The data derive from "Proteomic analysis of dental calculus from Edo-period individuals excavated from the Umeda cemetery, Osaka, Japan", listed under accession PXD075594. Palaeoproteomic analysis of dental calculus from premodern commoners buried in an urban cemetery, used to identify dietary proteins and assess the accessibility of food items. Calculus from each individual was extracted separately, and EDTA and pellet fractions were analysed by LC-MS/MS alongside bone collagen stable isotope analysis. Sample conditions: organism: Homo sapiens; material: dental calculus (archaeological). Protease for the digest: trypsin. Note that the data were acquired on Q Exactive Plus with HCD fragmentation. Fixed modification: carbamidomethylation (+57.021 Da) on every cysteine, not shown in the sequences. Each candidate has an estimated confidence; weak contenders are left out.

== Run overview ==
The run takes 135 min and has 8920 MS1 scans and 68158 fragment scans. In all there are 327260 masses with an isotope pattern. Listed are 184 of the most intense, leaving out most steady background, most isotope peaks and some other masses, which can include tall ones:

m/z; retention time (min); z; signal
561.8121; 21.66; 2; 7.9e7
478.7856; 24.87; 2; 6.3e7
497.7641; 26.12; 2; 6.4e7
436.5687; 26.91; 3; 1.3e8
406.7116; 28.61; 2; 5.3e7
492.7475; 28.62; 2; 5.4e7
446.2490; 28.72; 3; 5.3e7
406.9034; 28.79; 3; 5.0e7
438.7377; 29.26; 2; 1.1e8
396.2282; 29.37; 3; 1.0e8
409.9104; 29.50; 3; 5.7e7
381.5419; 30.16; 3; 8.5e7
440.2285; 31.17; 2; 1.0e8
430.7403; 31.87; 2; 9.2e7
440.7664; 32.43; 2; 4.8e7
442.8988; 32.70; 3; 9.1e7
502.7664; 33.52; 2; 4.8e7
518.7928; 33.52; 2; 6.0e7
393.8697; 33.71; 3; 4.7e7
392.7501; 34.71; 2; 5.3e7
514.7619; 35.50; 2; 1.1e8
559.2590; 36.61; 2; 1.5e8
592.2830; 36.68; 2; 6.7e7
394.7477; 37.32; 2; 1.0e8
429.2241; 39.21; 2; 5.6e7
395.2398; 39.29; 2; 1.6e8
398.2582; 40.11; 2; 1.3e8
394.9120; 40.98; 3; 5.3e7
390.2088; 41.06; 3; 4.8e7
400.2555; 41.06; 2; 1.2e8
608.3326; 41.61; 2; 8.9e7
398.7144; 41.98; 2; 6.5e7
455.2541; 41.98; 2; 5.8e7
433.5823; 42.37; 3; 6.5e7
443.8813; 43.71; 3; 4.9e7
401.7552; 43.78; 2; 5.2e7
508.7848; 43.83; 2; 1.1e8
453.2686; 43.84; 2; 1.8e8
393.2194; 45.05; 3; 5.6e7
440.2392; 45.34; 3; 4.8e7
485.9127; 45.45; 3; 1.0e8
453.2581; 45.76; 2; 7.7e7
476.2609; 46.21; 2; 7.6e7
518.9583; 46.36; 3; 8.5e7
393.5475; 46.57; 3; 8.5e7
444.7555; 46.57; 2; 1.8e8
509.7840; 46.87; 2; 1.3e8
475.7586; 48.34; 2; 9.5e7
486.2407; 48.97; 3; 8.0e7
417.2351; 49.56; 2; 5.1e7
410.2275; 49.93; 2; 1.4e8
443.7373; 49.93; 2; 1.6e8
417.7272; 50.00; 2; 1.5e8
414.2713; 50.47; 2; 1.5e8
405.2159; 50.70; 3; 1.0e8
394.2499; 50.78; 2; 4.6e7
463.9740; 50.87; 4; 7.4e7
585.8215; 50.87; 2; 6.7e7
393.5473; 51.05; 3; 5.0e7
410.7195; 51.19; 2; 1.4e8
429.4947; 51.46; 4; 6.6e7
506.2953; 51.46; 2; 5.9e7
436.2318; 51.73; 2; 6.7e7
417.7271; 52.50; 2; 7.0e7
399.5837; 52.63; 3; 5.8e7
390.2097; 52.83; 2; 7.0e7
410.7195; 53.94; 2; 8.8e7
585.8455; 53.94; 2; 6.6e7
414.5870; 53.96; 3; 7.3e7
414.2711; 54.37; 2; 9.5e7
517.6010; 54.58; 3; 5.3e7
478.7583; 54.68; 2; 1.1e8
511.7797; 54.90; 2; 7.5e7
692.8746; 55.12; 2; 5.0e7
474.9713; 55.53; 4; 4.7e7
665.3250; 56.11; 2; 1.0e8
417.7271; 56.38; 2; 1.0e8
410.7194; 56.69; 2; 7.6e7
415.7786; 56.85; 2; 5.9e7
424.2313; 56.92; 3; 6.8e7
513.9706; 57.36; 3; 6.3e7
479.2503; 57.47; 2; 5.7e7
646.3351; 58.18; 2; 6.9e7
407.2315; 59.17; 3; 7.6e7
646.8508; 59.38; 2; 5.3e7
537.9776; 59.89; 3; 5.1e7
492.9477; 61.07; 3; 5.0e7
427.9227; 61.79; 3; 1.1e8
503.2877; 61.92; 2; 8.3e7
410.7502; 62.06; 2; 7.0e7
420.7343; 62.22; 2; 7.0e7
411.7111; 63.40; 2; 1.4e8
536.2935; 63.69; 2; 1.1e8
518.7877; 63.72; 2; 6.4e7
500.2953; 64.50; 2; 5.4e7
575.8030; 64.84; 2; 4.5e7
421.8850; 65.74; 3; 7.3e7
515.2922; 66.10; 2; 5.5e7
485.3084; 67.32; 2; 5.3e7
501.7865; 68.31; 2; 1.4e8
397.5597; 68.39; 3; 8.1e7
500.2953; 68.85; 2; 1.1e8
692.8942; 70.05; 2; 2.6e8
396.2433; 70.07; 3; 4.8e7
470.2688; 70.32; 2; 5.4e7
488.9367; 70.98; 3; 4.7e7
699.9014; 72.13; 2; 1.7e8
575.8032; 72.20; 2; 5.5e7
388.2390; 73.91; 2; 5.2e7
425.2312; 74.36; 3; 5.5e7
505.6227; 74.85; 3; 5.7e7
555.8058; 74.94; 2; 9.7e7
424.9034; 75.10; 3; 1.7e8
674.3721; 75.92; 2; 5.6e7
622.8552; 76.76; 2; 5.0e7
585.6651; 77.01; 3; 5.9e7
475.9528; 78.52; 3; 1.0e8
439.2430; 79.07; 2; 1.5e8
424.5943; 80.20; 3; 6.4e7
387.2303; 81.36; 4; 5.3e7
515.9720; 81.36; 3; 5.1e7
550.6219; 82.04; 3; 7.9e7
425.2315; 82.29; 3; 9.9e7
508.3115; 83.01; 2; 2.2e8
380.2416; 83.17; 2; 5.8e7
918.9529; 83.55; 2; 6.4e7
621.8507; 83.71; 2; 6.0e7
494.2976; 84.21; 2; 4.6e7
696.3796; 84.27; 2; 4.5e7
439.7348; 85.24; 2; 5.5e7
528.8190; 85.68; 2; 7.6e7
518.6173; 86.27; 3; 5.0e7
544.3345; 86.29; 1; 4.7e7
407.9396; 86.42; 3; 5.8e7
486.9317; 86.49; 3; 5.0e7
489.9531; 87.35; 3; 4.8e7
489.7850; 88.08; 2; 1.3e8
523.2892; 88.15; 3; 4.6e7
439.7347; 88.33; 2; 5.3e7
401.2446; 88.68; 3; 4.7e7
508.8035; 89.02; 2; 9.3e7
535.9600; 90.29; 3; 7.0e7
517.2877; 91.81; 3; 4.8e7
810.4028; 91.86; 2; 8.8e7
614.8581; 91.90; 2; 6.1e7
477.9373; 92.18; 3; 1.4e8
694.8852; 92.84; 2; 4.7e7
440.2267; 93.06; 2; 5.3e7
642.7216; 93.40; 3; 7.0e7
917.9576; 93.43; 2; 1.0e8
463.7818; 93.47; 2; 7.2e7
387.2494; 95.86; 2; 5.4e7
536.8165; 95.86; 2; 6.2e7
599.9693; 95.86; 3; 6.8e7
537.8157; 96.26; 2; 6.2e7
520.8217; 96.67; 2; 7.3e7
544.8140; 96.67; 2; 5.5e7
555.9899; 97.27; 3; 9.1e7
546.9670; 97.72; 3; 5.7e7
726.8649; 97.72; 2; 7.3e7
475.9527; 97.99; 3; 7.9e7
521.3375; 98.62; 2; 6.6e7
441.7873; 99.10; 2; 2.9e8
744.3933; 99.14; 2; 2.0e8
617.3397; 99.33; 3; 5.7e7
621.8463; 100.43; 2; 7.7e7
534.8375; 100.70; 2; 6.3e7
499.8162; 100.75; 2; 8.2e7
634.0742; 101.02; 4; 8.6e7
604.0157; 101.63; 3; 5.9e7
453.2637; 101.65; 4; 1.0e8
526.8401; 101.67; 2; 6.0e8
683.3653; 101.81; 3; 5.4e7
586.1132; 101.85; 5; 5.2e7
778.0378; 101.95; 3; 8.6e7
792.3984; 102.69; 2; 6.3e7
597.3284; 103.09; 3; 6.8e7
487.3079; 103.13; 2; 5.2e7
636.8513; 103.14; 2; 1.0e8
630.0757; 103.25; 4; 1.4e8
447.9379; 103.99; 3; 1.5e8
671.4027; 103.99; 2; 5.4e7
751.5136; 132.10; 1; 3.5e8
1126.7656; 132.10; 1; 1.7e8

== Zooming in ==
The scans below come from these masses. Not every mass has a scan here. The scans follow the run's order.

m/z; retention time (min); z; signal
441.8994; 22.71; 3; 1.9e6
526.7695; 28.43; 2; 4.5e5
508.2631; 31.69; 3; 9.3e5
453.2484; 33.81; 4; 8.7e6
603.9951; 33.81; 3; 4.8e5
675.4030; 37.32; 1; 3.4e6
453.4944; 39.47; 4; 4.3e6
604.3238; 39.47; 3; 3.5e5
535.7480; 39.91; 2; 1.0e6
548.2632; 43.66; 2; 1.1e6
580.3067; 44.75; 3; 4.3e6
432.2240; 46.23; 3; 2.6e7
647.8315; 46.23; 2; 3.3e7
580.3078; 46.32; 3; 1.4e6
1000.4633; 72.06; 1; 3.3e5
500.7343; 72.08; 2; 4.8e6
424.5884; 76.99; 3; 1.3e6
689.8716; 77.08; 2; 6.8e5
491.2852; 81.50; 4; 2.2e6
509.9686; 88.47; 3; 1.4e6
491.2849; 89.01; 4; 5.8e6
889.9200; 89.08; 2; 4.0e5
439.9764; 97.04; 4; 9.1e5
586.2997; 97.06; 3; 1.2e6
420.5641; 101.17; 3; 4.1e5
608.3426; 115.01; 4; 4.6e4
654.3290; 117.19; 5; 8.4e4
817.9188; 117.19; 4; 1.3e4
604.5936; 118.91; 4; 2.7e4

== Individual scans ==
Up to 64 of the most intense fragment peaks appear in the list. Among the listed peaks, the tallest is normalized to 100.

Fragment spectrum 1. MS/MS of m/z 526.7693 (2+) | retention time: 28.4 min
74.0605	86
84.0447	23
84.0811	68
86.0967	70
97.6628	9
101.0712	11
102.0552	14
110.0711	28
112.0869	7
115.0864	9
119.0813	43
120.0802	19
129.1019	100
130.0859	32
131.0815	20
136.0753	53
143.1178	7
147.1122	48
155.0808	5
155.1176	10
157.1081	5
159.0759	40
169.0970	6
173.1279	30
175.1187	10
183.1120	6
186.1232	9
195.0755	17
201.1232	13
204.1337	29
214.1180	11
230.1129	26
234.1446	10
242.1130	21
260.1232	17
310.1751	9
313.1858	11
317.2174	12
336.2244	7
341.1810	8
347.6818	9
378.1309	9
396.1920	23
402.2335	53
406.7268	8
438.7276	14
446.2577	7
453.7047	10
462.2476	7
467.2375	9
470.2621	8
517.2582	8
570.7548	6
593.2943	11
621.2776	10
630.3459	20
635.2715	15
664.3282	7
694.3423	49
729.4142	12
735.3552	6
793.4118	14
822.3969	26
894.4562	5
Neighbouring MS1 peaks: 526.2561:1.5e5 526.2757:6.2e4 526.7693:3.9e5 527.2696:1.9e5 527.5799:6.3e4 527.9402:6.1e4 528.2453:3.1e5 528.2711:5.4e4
Annotated peaks: no assignments
Sequence: no reliable match

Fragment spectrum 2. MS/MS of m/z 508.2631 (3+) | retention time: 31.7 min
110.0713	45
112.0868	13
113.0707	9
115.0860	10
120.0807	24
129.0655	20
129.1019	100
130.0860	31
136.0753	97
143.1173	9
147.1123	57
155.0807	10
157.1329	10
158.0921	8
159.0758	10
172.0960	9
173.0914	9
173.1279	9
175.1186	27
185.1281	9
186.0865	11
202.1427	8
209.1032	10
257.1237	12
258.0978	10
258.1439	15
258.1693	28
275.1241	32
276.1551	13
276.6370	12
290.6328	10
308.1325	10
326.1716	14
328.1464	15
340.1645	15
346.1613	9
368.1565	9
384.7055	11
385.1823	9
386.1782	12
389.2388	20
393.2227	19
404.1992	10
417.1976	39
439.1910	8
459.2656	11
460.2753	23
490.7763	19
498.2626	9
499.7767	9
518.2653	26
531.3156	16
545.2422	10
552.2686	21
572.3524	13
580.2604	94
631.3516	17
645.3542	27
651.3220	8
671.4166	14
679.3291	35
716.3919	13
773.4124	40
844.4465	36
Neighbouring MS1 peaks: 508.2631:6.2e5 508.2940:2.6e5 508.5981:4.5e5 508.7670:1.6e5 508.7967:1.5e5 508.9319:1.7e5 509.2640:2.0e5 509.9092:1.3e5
Annotated peaks:
Imm-H	110.0713
int. AG	129.0655
y1-H2O	129.1019
y1-NH3	130.0860
Imm-Y	136.0753
y1	147.1123
int. AL-CO	157.1329
int. AN-CO	158.0921
int. AL	185.1281
int. AN	186.0865
b4^2+	209.1032
int. ANA	257.1237
y2-H2O	258.1439
b2	275.1241
y2	276.1551
b5^2+	290.6328
b6^2+	340.1645
b3	346.1613
y3	389.2388
b8^2+	404.1992
b4	417.1976
y4	460.2753
y5	531.3156
a5	552.2686
b5	580.2604
y6	645.3542
b6	679.3291
y7	716.3919
y8	773.4124
y9	844.4465
Sequence: HHAAYVAGANAALEK
Probability correct: 99%

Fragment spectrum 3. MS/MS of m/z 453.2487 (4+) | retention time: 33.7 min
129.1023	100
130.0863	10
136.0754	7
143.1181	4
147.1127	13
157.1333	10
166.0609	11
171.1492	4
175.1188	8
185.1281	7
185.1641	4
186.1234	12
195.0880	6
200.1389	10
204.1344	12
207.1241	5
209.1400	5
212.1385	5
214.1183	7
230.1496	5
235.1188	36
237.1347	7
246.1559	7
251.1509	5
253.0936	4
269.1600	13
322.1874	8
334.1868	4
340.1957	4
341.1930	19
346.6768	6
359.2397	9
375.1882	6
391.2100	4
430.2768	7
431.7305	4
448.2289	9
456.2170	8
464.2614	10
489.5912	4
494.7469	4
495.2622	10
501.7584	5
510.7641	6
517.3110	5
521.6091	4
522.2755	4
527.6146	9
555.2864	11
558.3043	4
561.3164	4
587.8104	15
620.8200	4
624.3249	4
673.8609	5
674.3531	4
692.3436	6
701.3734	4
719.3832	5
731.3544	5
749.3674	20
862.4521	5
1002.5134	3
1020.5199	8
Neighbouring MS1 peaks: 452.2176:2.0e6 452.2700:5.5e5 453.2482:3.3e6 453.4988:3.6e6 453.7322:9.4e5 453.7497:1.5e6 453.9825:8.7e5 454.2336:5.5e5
Annotated peaks:
y1-H2O	129.1023
y1-NH3	130.0863
y1	147.1127
y2-H2O	186.1234
y2	204.1344
b2-H2O	212.1385
b2	230.1496
int. PHV	334.1868
y3	341.1930
y6^2+	346.6768
y7^2+	375.1882
y8^2+	431.7305
int. PHVN	448.2289
y4	456.2170
b4	464.2614
y14^3+	495.2622
y10-H2O^2+	501.7584
y10^2+	510.7641
y15^3+	527.6146
y5	555.2864
y11-H2O^2+	558.3043
int. PHVNI	561.3164
y12^2+	624.3249
y13^2+	673.8609
y6	692.3436
y7-H2O	731.3544
y7	749.3674
y8	862.4521
y10-H2O	1002.5134
y10	1020.5199
Sequence: TKPHVNIGTIGHVDHGK
Probability correct: 99%

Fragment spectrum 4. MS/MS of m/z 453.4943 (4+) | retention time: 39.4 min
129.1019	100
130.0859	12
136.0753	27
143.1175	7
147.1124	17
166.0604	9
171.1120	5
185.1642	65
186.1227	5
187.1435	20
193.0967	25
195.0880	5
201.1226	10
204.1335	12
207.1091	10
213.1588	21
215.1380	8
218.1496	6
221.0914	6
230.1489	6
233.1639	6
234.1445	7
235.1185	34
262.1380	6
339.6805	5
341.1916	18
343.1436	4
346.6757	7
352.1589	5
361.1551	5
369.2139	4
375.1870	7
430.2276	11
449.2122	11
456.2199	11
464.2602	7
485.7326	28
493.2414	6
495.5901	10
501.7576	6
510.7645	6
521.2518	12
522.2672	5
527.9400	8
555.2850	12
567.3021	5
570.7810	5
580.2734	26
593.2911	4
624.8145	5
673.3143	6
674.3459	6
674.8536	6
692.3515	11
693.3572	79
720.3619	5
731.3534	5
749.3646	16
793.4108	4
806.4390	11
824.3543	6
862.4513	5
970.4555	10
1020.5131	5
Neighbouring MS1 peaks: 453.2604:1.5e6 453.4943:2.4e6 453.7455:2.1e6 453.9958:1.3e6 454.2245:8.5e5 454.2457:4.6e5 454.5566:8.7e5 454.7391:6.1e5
Against scan 3, the neutral mass is about 0.98 Da heavier. Recurring here: that scan's y5, y6, y6^2+, y7, y7^2+, y8, y10 and y10^2+. Moved by the same mass, divided by the ion's charge: that scan's y12^2+ to 624.8145, y13^2+ to 674.3459, y14^3+ to 495.5901, y15^3+ to 527.9400.
Annotated peaks:
y1-H2O	129.1019
y1-NH3	130.0859
y1	147.1124
y2-H2O	186.1227
y2	204.1335
b2	230.1489
b6^2+	339.6805
y3	341.1916
y6^2+	346.6757
int. HVN[Deamidated]	352.1589
y7^2+	375.1870
int. PHVN[Deamidated]	449.2122
y4	456.2199
b4	464.2602
y14^3+	495.5901
y10-H2O^2+	501.7576
y10^2+	510.7645
y15^3+	527.9400
y5	555.2850
y11^2+	567.3021
y12^2+	624.8145
y13^2+	674.3459
y13^2+ isotope	674.8536
y6	692.3515
y7-H2O	731.3534
y7	749.3646
y8	862.4513
y10	1020.5131
Sequence: TKPHVN[Deamidated]IGTIGHVDHGK
Probability correct: 98%

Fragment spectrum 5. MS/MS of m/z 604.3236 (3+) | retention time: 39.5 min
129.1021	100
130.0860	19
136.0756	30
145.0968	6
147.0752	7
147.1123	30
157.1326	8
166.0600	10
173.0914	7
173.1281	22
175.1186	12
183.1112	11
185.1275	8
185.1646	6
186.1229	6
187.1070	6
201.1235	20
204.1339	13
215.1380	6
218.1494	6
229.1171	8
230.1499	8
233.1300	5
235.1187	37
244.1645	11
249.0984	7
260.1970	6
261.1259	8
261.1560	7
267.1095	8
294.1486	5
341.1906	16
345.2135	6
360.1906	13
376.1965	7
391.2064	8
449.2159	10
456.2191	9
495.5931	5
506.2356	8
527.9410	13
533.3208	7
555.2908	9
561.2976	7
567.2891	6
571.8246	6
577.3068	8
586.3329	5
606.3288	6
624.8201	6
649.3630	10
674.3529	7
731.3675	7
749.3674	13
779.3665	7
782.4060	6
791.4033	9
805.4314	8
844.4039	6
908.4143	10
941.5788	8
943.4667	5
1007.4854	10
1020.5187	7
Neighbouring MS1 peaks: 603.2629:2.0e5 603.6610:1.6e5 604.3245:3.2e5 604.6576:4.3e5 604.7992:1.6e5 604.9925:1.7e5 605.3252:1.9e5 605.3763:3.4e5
Same neutral mass as scan 4, at another charge and at about the same time. Shared peaks include that scan's y4, y5, y7, y10, y12^2+, y13^2+, y14^3+ and y15^3+.
Annotated peaks:
y1-H2O	129.1021
y1-NH3	130.0860
y1	147.1123
y2-H2O	186.1229
y2-NH3	187.1070
y2	204.1339
b2	230.1499
y3	341.1906
int. PHVN[Deamidated]	449.2159
y4	456.2191
y14^3+	495.5931
y15^3+	527.9410
y5	555.2908
y12^2+	624.8201
y13^2+	674.3529
y7	749.3674
y15-H2O^2+	782.4060
y15^2+	791.4033
y10	1020.5187
Sequence: TKPHVN[Deamidated]IGTIGHVDHGK
Probability correct: 95%

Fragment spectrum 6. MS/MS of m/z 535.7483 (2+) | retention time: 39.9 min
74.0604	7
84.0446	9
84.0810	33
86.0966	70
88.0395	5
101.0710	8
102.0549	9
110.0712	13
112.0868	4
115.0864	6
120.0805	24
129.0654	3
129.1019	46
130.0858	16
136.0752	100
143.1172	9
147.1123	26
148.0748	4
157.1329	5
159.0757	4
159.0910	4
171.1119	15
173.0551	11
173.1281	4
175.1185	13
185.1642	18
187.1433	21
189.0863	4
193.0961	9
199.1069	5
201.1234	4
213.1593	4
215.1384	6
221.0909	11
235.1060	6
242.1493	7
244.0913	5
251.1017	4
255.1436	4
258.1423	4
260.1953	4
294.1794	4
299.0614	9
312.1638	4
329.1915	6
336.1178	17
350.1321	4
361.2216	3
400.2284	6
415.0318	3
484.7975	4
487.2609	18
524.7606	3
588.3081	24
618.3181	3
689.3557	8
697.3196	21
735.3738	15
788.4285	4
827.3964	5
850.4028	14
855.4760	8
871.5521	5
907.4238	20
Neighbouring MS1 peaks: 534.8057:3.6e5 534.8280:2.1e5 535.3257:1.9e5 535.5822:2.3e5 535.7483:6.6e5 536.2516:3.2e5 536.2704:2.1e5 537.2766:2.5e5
Annotated peaks:
Imm-T	74.0604
Imm-D	88.0395
Imm-R-NH3	112.0868
Imm-F	120.0805
Imm-Y	136.0752
y1	175.1185
a2	193.0961
b2	221.0909
y2-NH3	255.1436
y3-NH3	312.1638
y3	329.1915
b3	336.1178
y4	400.2284
y5	487.2609
y6	588.3081
y7	735.3738
y8	850.4028
y9	907.4238
Sequence: YGDFTSAGPR
Probability correct: 99%

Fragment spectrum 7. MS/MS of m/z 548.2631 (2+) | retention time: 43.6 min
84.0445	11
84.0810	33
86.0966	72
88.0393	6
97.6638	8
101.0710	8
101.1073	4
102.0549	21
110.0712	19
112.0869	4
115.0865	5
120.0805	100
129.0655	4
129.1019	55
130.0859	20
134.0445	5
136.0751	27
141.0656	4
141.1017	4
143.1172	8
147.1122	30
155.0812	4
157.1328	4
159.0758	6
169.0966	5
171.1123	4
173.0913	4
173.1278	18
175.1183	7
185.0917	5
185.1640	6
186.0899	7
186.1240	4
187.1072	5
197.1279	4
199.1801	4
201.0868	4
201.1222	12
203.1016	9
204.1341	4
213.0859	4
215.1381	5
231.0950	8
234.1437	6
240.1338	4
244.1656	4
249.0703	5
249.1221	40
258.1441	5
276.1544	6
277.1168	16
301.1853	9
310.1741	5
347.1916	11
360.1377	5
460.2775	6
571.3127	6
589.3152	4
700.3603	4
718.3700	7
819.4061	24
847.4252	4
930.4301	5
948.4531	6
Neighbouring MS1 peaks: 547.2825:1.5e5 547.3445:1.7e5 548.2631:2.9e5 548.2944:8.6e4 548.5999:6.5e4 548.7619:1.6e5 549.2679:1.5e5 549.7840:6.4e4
Annotated peaks:
Imm-E-H2O	84.0445
Imm-K-NH3	84.0810
Imm-L/I	86.0966
Imm-K	101.1073
Imm-E	102.0549
Imm-F	120.0805
y1-H2O	129.1019
y1-NH3	130.0859
y1	147.1122
int. AE-CO	173.0913
int. AE	201.0868
int. ET-CO	203.1016
int. ET-H2O	213.0859
int. ET	231.0950
a2	249.1221
y2-H2O	258.1441
y2	276.1544
b2	277.1168
y3	347.1916
int. ETE	360.1377
y4	460.2775
y5-H2O	571.3127
y5	589.3152
y7	819.4061
y8-H2O	930.4301
y8	948.4531
Sequence: FETEELAEK
Probability correct: 99%

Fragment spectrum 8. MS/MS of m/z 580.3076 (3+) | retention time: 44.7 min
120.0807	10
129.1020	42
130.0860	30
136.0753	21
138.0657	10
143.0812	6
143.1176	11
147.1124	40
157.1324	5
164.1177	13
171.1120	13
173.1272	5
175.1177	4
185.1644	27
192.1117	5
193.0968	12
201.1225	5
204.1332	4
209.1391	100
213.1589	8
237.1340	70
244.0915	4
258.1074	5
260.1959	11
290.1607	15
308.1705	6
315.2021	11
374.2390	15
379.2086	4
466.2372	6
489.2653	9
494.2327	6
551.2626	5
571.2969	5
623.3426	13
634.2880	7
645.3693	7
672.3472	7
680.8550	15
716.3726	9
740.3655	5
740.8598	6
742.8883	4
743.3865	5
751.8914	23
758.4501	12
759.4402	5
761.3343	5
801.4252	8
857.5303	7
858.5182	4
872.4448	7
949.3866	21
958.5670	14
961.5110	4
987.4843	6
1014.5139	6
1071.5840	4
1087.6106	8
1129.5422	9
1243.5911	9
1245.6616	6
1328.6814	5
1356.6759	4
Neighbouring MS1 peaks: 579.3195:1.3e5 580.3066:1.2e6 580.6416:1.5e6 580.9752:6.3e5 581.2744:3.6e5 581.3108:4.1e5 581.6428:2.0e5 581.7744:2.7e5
Annotated peaks:
y1-H2O	129.1020
y1-NH3	130.0860
int. AA	143.0812
int. VA-CO	143.1176
y1	147.1124
int. VA	171.1120
int. TV-CO	173.1272
int. VL-CO	185.1644
int. TV	201.1225
a2	209.1391
int. VL	213.1589
b2	237.1340
int. ADG	244.0915
int. AAD	258.1074
y2	260.1959
b3-H2O	290.1607
b3	308.1705
y3	374.2390
b4	379.2086
a5	466.2372
y4	489.2653
b5	494.2327
y11^2+	623.3426
b7-H2O	634.2880
y5	645.3693
y12-NH3^2+	672.3472
y12^2+	680.8550
y13^2+	716.3726
b14^2+	740.3655
y14-H2O^2+	742.8883
y14-H2O^2+ isotope	743.3865
y14^2+	751.8914
y6	758.4501
y15^2+	801.4252
y8	958.5670
y9	1087.6106
Sequence: HVAADGTETVLRDNLK
Probability correct: 99%

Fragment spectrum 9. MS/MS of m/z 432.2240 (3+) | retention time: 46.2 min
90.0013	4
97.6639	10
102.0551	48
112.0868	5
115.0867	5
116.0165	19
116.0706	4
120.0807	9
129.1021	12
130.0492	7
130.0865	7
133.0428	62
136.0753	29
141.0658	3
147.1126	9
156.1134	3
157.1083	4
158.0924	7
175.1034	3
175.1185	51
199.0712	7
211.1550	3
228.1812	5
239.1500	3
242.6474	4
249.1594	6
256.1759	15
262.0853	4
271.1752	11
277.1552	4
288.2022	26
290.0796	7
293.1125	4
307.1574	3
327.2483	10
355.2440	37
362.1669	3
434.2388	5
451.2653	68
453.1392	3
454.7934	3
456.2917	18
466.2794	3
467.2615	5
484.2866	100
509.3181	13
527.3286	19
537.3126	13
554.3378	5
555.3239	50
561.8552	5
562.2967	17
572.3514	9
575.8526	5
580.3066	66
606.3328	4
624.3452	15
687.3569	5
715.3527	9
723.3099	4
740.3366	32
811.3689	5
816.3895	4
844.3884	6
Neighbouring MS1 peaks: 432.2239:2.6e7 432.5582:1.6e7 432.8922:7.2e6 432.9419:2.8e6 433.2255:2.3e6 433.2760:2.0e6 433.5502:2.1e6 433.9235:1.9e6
Annotated peaks:
Imm-E	102.0551
Imm-R-NH3	112.0868
b2-NH3^2+	120.0807
Imm-C(cam)	133.0428
Imm-Y	136.0753
y1-H2O	157.1083
y1-NH3	158.0924
y1	175.1185
a2	228.1812
b2-NH3	239.1500
b4^2+	242.6474
int. YL-CO	249.1594
b2	256.1759
int. CE-CO	262.0853
y2-NH3	271.1752
int. YL	277.1552
y2	288.2022
int. CE	290.0796
int. EY	293.1125
a3	327.2483
b3	355.2440
y3-NH3	434.2388
y3	451.2653
int. CEY	453.1392
a4	456.2917
b4-H2O	466.2794
b4-NH3	467.2615
b4	484.2866
a5	527.3286
b5-H2O	537.3126
b5	555.3239
y4-H2O	562.2967
y4	580.3066
a6	687.3569
b6	715.3527
y5-NH3	723.3099
y5	740.3366
y6	811.3689
b7	844.3884
Sequence: RVVEACEYLR
Probability correct: 99%

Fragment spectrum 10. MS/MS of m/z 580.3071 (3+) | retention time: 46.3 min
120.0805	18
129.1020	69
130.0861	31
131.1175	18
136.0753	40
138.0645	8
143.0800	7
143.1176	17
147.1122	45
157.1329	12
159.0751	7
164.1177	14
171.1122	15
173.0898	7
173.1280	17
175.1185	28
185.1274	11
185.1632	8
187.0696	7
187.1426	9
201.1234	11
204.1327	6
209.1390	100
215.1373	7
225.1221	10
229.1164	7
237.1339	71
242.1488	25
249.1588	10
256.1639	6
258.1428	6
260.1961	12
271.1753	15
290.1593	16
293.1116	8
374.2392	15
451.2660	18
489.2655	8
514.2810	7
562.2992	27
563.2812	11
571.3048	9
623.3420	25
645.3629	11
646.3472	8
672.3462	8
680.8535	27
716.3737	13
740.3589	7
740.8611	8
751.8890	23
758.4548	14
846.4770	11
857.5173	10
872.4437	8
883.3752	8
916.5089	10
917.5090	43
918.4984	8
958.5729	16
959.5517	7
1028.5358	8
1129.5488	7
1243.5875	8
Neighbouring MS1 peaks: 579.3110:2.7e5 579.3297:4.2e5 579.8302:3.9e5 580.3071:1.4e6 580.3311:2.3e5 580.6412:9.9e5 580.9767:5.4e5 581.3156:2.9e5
Same precursor as scan 8, but 2 min later. The peaks in common include that scan's y4, y5, y6, y8, y11^2+, y12^2+, y13^2+ and y14^2+.
Annotated peaks:
y1-H2O	129.1020
y1-NH3	130.0861
int. AA	143.0800
int. VA-CO	143.1176
y1	147.1122
int. GT	159.0751
int. VA	171.1122
int. TV-CO	173.1280
int. AD	187.0696
int. TV	201.1234
a2	209.1390
b2	237.1339
int. VAA	242.1488
y2	260.1961
b3-H2O	290.1593
y3	374.2392
y4	489.2655
y11^2+	623.3420
y5	645.3629
y12-NH3^2+	672.3462
y12^2+	680.8535
y13^2+	716.3737
b14^2+	740.3589
b14^2+ isotope	740.8611
y14^2+	751.8890
y6	758.4548
y7	857.5173
y8	958.5729
Sequence: HVAADGTETVLRDNLK
Probability correct: 99%

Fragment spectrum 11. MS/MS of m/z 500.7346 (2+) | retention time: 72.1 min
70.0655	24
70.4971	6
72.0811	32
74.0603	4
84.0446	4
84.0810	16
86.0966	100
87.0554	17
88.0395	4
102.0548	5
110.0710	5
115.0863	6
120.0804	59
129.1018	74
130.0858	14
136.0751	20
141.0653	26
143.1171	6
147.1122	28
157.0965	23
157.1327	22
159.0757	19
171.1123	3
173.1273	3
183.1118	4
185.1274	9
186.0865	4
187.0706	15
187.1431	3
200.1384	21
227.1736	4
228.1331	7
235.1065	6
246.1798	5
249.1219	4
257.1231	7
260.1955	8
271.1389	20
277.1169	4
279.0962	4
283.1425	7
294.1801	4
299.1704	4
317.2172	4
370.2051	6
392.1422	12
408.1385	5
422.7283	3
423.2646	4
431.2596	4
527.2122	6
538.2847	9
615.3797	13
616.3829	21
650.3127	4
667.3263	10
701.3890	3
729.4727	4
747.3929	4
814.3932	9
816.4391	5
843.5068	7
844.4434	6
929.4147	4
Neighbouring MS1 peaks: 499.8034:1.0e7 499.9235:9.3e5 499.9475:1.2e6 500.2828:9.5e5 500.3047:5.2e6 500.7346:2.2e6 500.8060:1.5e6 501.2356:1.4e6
Annotated peaks:
Imm-E-H2O	84.0446
Imm-K-NH3	84.0810
Imm-L/I	86.0966
Imm-D	88.0395
Imm-E	102.0548
Imm-F	120.0804
y1-H2O	129.1018
y1-NH3	130.0858
Imm-Y	136.0751
y1	147.1122
a2	159.0757
b2	187.0706
y2	260.1955
int. DFE	392.1422
int. EDY	408.1385
y4	538.2847
y5	667.3263
y6	814.3932
y7	929.4147
Sequence: ADFEDYIK
Probability correct: 99%

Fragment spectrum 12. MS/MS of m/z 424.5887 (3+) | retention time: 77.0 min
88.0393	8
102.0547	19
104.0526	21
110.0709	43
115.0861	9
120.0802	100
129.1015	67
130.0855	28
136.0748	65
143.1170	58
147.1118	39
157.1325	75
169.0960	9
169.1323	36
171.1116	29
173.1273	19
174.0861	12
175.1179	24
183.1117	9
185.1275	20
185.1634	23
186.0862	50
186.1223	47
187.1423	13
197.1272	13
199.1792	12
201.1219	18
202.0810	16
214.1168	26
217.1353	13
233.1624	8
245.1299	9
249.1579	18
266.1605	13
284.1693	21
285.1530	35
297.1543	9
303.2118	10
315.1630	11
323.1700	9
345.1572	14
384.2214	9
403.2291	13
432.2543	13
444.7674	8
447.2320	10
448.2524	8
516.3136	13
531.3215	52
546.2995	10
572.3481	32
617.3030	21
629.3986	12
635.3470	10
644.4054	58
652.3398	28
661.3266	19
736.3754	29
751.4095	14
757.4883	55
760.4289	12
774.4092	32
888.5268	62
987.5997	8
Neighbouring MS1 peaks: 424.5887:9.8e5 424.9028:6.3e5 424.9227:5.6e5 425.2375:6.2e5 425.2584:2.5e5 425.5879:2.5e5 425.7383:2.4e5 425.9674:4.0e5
Annotated peaks:
Imm-E	102.0547
Imm-M	104.0526
y1-H2O	129.1015
y1-NH3	130.0855
a2	143.1170
y1	147.1118
b2	171.1116
b3	285.1530
y2	303.2118
int. NVM	345.1572
b4	384.2214
y3	432.2543
y7^2+	444.7674
y4	531.3215
y5	644.4054
y6	757.4883
y7	888.5268
y8	987.5997
Sequence: VANVMLIVERK
Probability correct: 99%
Likely interfering peptide: ALNSIIDVYHK/3 at m/z 424.90, with b2 185.1275, y2 284.1693, y3 447.2320, y4 546.2995, y5 661.3266, y6 774.4092

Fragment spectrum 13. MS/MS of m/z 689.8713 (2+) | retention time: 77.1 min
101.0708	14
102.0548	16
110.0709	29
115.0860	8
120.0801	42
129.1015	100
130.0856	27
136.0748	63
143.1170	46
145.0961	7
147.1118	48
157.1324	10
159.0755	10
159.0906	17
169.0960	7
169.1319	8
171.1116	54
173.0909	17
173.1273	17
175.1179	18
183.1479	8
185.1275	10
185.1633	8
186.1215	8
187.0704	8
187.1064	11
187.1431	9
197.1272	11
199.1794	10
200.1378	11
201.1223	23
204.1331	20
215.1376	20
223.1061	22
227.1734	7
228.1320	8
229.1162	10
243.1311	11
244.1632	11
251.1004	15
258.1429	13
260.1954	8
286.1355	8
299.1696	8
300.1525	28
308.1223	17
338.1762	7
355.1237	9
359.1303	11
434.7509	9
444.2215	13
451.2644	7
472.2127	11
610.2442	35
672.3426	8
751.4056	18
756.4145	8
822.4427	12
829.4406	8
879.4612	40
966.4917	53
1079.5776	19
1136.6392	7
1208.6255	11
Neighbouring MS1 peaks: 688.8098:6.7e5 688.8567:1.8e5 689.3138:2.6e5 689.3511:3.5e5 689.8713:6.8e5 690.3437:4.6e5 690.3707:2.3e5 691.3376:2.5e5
Annotated peaks:
Imm-E	102.0548
Imm-Y	136.0748
a2	143.1170
b2	171.1116
y1	175.1179
int. LSG	258.1429
b3	300.1525
y2	338.1762
y3	451.2644
y6	751.4056
y7	822.4427
y8	879.4612
y9	966.4917
y10	1079.5776
y11	1208.6255
Sequence: AVELSGASNVLYR
Probability correct: 99%

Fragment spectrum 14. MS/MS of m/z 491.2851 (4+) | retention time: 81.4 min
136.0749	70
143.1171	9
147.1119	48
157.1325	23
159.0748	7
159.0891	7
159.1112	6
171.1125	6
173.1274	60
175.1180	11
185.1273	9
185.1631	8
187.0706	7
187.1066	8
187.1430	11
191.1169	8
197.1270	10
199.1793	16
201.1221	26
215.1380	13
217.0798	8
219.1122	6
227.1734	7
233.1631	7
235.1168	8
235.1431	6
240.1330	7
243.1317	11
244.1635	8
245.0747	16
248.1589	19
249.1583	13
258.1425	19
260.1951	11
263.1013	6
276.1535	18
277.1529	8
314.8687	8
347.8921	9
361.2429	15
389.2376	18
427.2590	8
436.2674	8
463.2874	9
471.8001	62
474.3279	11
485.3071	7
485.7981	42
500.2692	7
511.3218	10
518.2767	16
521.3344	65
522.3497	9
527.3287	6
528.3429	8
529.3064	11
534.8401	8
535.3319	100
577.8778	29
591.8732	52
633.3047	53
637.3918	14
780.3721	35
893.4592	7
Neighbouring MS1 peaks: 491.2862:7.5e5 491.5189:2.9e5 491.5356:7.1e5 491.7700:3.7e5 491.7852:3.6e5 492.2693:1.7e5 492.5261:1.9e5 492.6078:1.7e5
Annotated peaks:
y1	147.1119
y2-H2O	258.1425
y2	276.1535
y3	389.2376
b7-H2O^2+	427.2590
b7^2+	436.2674
b8^2+	485.7981
y4-H2O	500.2692
y4	518.2767
b9^2+	535.3319
b10^2+	591.8732
y5	633.3047
y6	780.3721
y7	893.4592
Sequence: VRRKPFSVVLFDEIEK
Probability correct: 99%

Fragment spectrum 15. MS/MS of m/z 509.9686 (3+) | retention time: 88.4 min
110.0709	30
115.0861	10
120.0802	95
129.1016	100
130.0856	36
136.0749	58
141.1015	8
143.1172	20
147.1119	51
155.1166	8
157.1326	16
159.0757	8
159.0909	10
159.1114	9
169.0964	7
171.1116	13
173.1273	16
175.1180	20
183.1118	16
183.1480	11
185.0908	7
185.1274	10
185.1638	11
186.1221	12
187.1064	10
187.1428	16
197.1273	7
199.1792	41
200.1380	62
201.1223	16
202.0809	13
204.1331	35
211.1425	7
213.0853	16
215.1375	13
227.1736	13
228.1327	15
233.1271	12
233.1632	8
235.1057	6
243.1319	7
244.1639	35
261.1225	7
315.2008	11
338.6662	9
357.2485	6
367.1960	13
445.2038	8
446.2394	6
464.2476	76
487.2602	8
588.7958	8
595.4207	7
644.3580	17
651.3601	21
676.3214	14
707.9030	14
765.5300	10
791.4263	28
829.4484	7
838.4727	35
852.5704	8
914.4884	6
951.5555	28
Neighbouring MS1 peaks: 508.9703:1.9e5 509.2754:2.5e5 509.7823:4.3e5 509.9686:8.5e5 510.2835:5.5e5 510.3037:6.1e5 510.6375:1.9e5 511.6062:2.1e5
Annotated peaks:
y1-H2O	129.1016
y1-NH3	130.0856
Imm-Y	136.0749
y1	147.1119
y2-H2O	186.1221
y2-NH3	187.1064
a2	199.1792
y2	204.1331
b2	227.1736
y6^2+	338.6662
y3	367.1960
y4-H2O	446.2394
y4	464.2476
b5	595.4207
y12^2+	651.3601
y6	676.3214
y13^2+	707.9030
b7	765.5300
Sequence: ILLRVLGSPDPYGK
Probability correct: 99%

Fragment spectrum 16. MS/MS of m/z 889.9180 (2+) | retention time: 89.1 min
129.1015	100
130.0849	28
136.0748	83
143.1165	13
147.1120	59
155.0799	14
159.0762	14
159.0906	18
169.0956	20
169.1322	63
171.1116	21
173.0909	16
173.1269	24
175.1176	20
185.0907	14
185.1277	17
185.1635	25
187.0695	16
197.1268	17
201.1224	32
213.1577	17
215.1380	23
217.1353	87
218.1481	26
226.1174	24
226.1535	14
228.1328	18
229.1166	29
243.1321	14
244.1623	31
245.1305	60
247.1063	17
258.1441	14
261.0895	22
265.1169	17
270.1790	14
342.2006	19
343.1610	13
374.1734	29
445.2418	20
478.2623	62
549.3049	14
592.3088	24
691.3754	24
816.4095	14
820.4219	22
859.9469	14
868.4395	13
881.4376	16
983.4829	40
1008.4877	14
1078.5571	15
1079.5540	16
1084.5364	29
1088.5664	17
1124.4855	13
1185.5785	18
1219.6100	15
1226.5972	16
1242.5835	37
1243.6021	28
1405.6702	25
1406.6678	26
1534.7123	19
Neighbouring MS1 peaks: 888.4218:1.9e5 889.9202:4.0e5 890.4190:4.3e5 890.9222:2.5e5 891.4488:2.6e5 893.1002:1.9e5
Annotated peaks:
y1-H2O	129.1015
y1-NH3	130.0849
Imm-Y	136.0748
y1	147.1120
a2	217.1353
y2-H2O	226.1535
y2	244.1623
b2	245.1305
b3	374.1734
y4	445.2418
y5	592.3088
y6	691.3754
y7	820.4219
y8	983.4829
y9	1084.5364
y10	1185.5785
y11	1242.5835
y12	1405.6702
y12 isotope	1406.6678
y13	1534.7123
Sequence: IMEYGTTYEVFSNPK
Probability correct: 99%

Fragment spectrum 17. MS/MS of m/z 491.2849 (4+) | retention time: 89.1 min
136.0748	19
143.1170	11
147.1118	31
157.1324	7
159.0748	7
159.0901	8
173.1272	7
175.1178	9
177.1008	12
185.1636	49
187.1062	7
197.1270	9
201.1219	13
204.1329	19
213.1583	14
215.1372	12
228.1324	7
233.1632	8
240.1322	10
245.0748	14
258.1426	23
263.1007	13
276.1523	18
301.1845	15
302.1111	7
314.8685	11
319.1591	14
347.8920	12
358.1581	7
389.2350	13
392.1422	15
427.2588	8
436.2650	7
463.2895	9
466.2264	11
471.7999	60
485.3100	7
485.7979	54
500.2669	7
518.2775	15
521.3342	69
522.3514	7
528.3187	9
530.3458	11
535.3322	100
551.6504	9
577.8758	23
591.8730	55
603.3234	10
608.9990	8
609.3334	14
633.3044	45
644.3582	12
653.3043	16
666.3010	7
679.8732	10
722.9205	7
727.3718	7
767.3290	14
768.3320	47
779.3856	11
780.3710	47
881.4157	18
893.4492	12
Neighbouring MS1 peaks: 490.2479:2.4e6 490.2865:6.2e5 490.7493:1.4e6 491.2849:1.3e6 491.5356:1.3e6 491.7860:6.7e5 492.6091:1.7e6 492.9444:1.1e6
The same precursor as scan 14, but 8 min later. The peaks in common include scan 14's b10^2+, y1, y2, y3, y4, y5, y6 and y7.
Annotated peaks:
y1	147.1118
y2-H2O	258.1426
y2	276.1523
int. DEI	358.1581
y3	389.2350
int. FDE	392.1422
b7-H2O^2+	427.2588
b7^2+	436.2650
b8^2+	485.7979
y4-H2O	500.2669
y4	518.2775
b9^2+	535.3322
b10^2+	591.8730
y5	633.3044
b12^2+	722.9205
y6	780.3710
y7	893.4492
Sequence: VRRKPFSVVLFDEIEK
Probability correct: 99%

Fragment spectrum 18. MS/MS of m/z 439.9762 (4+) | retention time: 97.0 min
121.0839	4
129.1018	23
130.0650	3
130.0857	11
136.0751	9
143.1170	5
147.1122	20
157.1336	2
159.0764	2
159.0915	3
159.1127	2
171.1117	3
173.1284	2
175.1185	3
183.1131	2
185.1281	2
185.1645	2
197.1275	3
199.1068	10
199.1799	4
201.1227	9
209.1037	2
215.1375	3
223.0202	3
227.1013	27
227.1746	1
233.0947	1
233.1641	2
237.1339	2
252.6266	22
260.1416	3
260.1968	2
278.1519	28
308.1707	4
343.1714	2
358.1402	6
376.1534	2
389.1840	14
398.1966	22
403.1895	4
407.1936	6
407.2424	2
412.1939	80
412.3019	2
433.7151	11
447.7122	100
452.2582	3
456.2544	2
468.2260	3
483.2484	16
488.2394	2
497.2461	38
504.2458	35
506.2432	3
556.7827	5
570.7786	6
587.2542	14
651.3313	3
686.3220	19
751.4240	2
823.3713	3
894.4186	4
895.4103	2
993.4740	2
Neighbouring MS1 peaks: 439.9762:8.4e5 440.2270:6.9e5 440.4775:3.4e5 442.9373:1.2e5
Annotated peaks:
y1-H2O	129.1018
y1-NH3	130.0857
int. AV-CO	143.1170
y1	147.1122
Imm-W	159.0915
int. AV	171.1117
int. PE-CO	199.1068
int. HA	209.1037
int. PE	227.1013
int. VH	237.1339
y4^2+	252.6266
y2-H2O	260.1416
y2	278.1519
int. VHA	308.1707
int. PEM	358.1402
y3-H2O	389.1840
b6-H2O^2+	403.1895
y3	407.1936
b6^2+	412.1939
b7^2+	447.7122
b8-H2O^2+	488.2394
b8^2+	497.2461
y4	504.2458
b9^2+	570.7786
b4	587.2542
b5	686.3220
b7	894.4186
Sequence: ERWDVHAVFLPEMK
Probability correct: 99%

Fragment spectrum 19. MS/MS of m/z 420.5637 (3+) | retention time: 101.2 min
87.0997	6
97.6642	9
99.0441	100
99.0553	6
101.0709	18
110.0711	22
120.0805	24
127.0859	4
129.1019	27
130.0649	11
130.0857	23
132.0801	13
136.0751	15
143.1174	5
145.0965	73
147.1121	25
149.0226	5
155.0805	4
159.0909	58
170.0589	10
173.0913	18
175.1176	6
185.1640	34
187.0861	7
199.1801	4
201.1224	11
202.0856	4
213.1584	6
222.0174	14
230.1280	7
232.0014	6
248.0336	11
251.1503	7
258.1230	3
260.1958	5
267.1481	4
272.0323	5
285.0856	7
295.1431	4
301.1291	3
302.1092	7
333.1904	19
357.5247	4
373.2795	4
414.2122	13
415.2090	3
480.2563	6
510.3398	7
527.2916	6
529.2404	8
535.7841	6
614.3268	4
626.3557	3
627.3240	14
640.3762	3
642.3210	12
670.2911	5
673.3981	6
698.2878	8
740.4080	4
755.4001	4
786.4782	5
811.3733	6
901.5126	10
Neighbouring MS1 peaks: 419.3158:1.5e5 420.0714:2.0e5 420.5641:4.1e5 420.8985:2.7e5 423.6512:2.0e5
Annotated peaks:
Imm-H	110.0711
y1-H2O	129.1019
y1-NH3	130.0857
Imm-Y	136.0751
a2	145.0965
y1	147.1121
b2-H2O	155.0805
Imm-W	159.0909
b2	173.0913
y2	260.1958
y3	373.2795
int. LYH	414.2122
y4	510.3398
int. LYHL	527.2916
int. DLYH	529.2404
y8-NH3^2+	535.7841
y5	673.3981
y6	786.4782
y7	901.5126
Sequence: TAWDLYHLIK
Probability correct: 99%

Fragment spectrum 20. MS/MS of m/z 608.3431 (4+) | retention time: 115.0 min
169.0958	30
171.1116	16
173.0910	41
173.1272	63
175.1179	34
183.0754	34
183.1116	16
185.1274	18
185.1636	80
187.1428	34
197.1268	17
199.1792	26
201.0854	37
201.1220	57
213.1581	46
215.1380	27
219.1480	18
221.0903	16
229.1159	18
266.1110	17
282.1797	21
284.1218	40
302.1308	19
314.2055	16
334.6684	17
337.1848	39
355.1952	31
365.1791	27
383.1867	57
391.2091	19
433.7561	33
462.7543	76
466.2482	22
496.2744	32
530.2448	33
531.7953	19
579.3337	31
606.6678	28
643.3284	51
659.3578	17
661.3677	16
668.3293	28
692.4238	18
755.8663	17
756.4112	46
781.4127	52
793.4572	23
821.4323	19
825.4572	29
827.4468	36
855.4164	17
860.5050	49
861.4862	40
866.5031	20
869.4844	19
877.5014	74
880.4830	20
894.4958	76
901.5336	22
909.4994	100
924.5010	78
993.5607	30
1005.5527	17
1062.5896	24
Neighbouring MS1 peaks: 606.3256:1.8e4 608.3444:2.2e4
Annotated peaks:
a2	173.0910
y1	175.1179
b2-H2O	183.0754
b2	201.0854
int. LPA	282.1797
b3-H2O	284.1218
b3	302.1308
int. TVI	314.2055
b4-H2O	383.1867
y8^2+	462.7543
y4-CH4SO	466.2482
b5-H2O	496.2744
y4	530.2448
y5-CH4SO	579.3337
y16^3+	606.6678
y5	643.3284
int. PADRLD	668.3293
y6	756.4112
y14-CH4SO^2+	793.4572
y14^2+	825.4572
y7	827.4468
y8-CH4SO	860.5050
y16-CH4SO^2+	877.5014
y16^2+	909.4994
y8	924.5010
Sequence: EATVIVPADRLDLLPALIM[Oxidation]AHR
Probability correct: 90%

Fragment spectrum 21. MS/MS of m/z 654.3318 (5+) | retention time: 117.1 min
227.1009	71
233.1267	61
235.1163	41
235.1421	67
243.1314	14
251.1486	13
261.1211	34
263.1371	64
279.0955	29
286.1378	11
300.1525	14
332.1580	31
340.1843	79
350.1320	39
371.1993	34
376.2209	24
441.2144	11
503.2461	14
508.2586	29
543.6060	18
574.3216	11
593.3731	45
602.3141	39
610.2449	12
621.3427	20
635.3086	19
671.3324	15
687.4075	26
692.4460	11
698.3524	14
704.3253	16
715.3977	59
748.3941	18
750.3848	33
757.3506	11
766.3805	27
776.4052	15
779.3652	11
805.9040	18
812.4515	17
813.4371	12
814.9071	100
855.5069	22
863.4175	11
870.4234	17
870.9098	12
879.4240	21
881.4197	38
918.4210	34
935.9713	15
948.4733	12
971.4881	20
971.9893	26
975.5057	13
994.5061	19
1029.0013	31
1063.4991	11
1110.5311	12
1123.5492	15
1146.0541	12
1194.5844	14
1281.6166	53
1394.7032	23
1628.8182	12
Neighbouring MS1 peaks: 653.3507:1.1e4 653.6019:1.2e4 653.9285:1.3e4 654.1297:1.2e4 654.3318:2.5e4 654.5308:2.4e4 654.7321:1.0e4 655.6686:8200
Annotated peaks:
int. PE	227.1009
int. PY-CO	233.1267
int. PH	235.1163
a2	235.1421
int. EL	243.1314
int. HI	251.1486
int. PY	261.1211
b2	263.1371
int. YD	279.0955
int. DAL	300.1525
int. PYA	332.1580
int. LPE	340.1843
int. AYD	350.1320
y3	371.1993
b3	376.2209
y7^2+	441.2144
int. ELPY	503.2461
y4	508.2586
y14^3+	543.6060
a5	574.3216
b5	602.3141
int. PYAYD	610.2449
y5	621.3427
int. PHISAE	635.3086
int. PELPYA	671.3324
b6	715.3977
y6	750.3848
y13^2+	766.3805
y14-H2O^2+	805.9040
b7	812.4515
y14^2+	814.9071
y7-H2O	863.4175
y15-H2O^2+	870.4234
y15-NH3^2+	870.9098
y15^2+	879.4240
y7	881.4197
y16^2+	935.9713
y17^2+	971.4881
y17^2+ isotope	971.9893
b8	975.5057
y8	994.5061
y18^2+	1029.0013
y19^2+	1110.5311
y9	1123.5492
y20^2+	1146.0541
y10	1194.5844
y11	1281.6166
y12	1394.7032
y14	1628.8182
Sequence: YVLPELPYAYDALEPHISAEIMELHHSK via the M+2 peak
Probability correct: 99%

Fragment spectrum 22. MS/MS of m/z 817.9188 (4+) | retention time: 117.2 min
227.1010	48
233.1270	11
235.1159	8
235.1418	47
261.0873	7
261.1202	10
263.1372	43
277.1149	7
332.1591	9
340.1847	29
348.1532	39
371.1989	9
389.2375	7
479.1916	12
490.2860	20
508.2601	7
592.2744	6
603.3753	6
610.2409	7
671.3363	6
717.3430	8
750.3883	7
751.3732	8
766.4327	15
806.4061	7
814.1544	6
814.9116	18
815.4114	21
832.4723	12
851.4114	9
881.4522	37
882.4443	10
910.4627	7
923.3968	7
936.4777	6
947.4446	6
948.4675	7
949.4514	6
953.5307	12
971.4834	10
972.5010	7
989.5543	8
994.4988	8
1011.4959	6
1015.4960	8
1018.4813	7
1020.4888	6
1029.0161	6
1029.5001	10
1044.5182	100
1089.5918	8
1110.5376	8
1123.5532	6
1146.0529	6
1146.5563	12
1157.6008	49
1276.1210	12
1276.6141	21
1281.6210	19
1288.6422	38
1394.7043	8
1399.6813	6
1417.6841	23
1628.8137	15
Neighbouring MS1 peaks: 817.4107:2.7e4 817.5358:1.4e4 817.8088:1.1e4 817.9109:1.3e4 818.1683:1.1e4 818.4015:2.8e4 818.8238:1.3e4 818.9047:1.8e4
Annotated peaks:
a2	235.1418
b2	263.1372
int. PYA	332.1591
int. LPE	340.1847
y3	371.1989
y4	508.2601
int. PELPYA	671.3363
y6	750.3883
y14-NH3^2+	806.4061
y14^2+	814.9116
y14^2+ isotope	815.4114
y17^2+	971.4834
y8	994.4988
b26^3+	1011.4959
y18-NH3^2+	1020.4888
y18^2+	1029.0161
y19^2+	1110.5376
y9	1123.5532
y20^2+	1146.0529
y20^2+ isotope	1146.5563
y22^2+	1276.1210
y22^2+ isotope	1276.6141
y11	1281.6210
y12	1394.7043
y14	1628.8137
Sequence: YVLPELPYAYDALEPHISAEIMELHHSK via the M+3 peak
Probability correct: 90%

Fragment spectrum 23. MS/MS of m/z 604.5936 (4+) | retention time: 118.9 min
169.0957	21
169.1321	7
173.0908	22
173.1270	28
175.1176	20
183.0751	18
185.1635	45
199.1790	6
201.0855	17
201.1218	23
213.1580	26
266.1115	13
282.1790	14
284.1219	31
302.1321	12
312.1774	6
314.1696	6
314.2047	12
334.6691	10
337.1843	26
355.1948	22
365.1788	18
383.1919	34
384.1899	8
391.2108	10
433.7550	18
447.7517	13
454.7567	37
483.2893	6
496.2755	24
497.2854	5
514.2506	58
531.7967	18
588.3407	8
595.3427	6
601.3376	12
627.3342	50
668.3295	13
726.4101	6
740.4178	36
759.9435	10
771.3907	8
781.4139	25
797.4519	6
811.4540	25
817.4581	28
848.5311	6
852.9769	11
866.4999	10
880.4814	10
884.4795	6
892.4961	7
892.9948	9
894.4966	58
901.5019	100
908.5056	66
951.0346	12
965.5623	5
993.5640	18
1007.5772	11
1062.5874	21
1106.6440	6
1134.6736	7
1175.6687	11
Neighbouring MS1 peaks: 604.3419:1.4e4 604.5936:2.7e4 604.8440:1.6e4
Annotated peaks:
int. PA	169.0957
a2	173.0908
int. TV-CO	173.1270
y1	175.1176
b2-H2O	183.0751
int. VI-CO	185.1635
b2	201.0855
int. TV	201.1218
int. VI	213.1580
int. LPA	282.1790
b3-H2O	284.1219
b3	302.1321
y2	312.1774
y5^2+	314.1696
int. TVI	314.2047
b4-H2O	383.1919
y8^2+	454.7567
b5-H2O	496.2755
y4	514.2506
b6-H2O	595.3427
y16^3+	601.3376
y5	627.3342
int. PADRLD	668.3295
y6	740.4178
y13^2+	759.9435
y7	811.4540
y14^2+	817.4581
y15^2+	852.9769
y16-H2O^2+	892.4961
y16-NH3^2+	892.9948
y16^2+	901.5019
y8	908.5056
y17^2+	951.0346
y18^2+	1007.5772
y10	1134.6736
Sequence: EATVIVPADRLDLLPALIMAHR via the M+1 peak
Probability correct: 99%

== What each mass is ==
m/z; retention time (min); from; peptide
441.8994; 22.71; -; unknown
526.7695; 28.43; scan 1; unknown
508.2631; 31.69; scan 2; HHAAYVAGANAALEK
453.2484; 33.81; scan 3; TKPHVNIGTIGHVDHGK
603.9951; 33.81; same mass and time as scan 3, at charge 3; TKPHVNIGTIGHVDHGK
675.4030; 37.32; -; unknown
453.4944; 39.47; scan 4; TKPHVN[Deamidated]IGTIGHVDHGK
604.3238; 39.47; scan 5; TKPHVN[Deamidated]IGTIGHVDHGK
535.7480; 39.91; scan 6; YGDFTSAGPR
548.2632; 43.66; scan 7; FETEELAEK
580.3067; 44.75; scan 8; HVAADGTETVLRDNLK
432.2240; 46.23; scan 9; RVVEACEYLR
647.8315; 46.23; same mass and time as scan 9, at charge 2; RVVEACEYLR
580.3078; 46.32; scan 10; HVAADGTETVLRDNLK
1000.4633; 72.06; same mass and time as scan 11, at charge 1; ADFEDYIK
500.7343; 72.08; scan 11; ADFEDYIK
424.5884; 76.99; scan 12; VANVMLIVERK
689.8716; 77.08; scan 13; AVELSGASNVLYR
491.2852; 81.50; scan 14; VRRKPFSVVLFDEIEK
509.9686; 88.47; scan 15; ILLRVLGSPDPYGK
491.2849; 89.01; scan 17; VRRKPFSVVLFDEIEK
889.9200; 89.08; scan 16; IMEYGTTYEVFSNPK
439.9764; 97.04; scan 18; ERWDVHAVFLPEMK
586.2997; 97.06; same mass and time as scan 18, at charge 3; ERWDVHAVFLPEMK
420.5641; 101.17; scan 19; TAWDLYHLIK
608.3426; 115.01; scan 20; EATVIVPADRLDLLPALIM[Oxidation]AHR
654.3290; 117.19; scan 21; YVLPELPYAYDALEPHISAEIMELHHSK via the M+2 peak
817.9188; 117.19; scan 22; YVLPELPYAYDALEPHISAEIMELHHSK via the M+3 peak
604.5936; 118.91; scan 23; EATVIVPADRLDLLPALIMAHR via the M+1 peak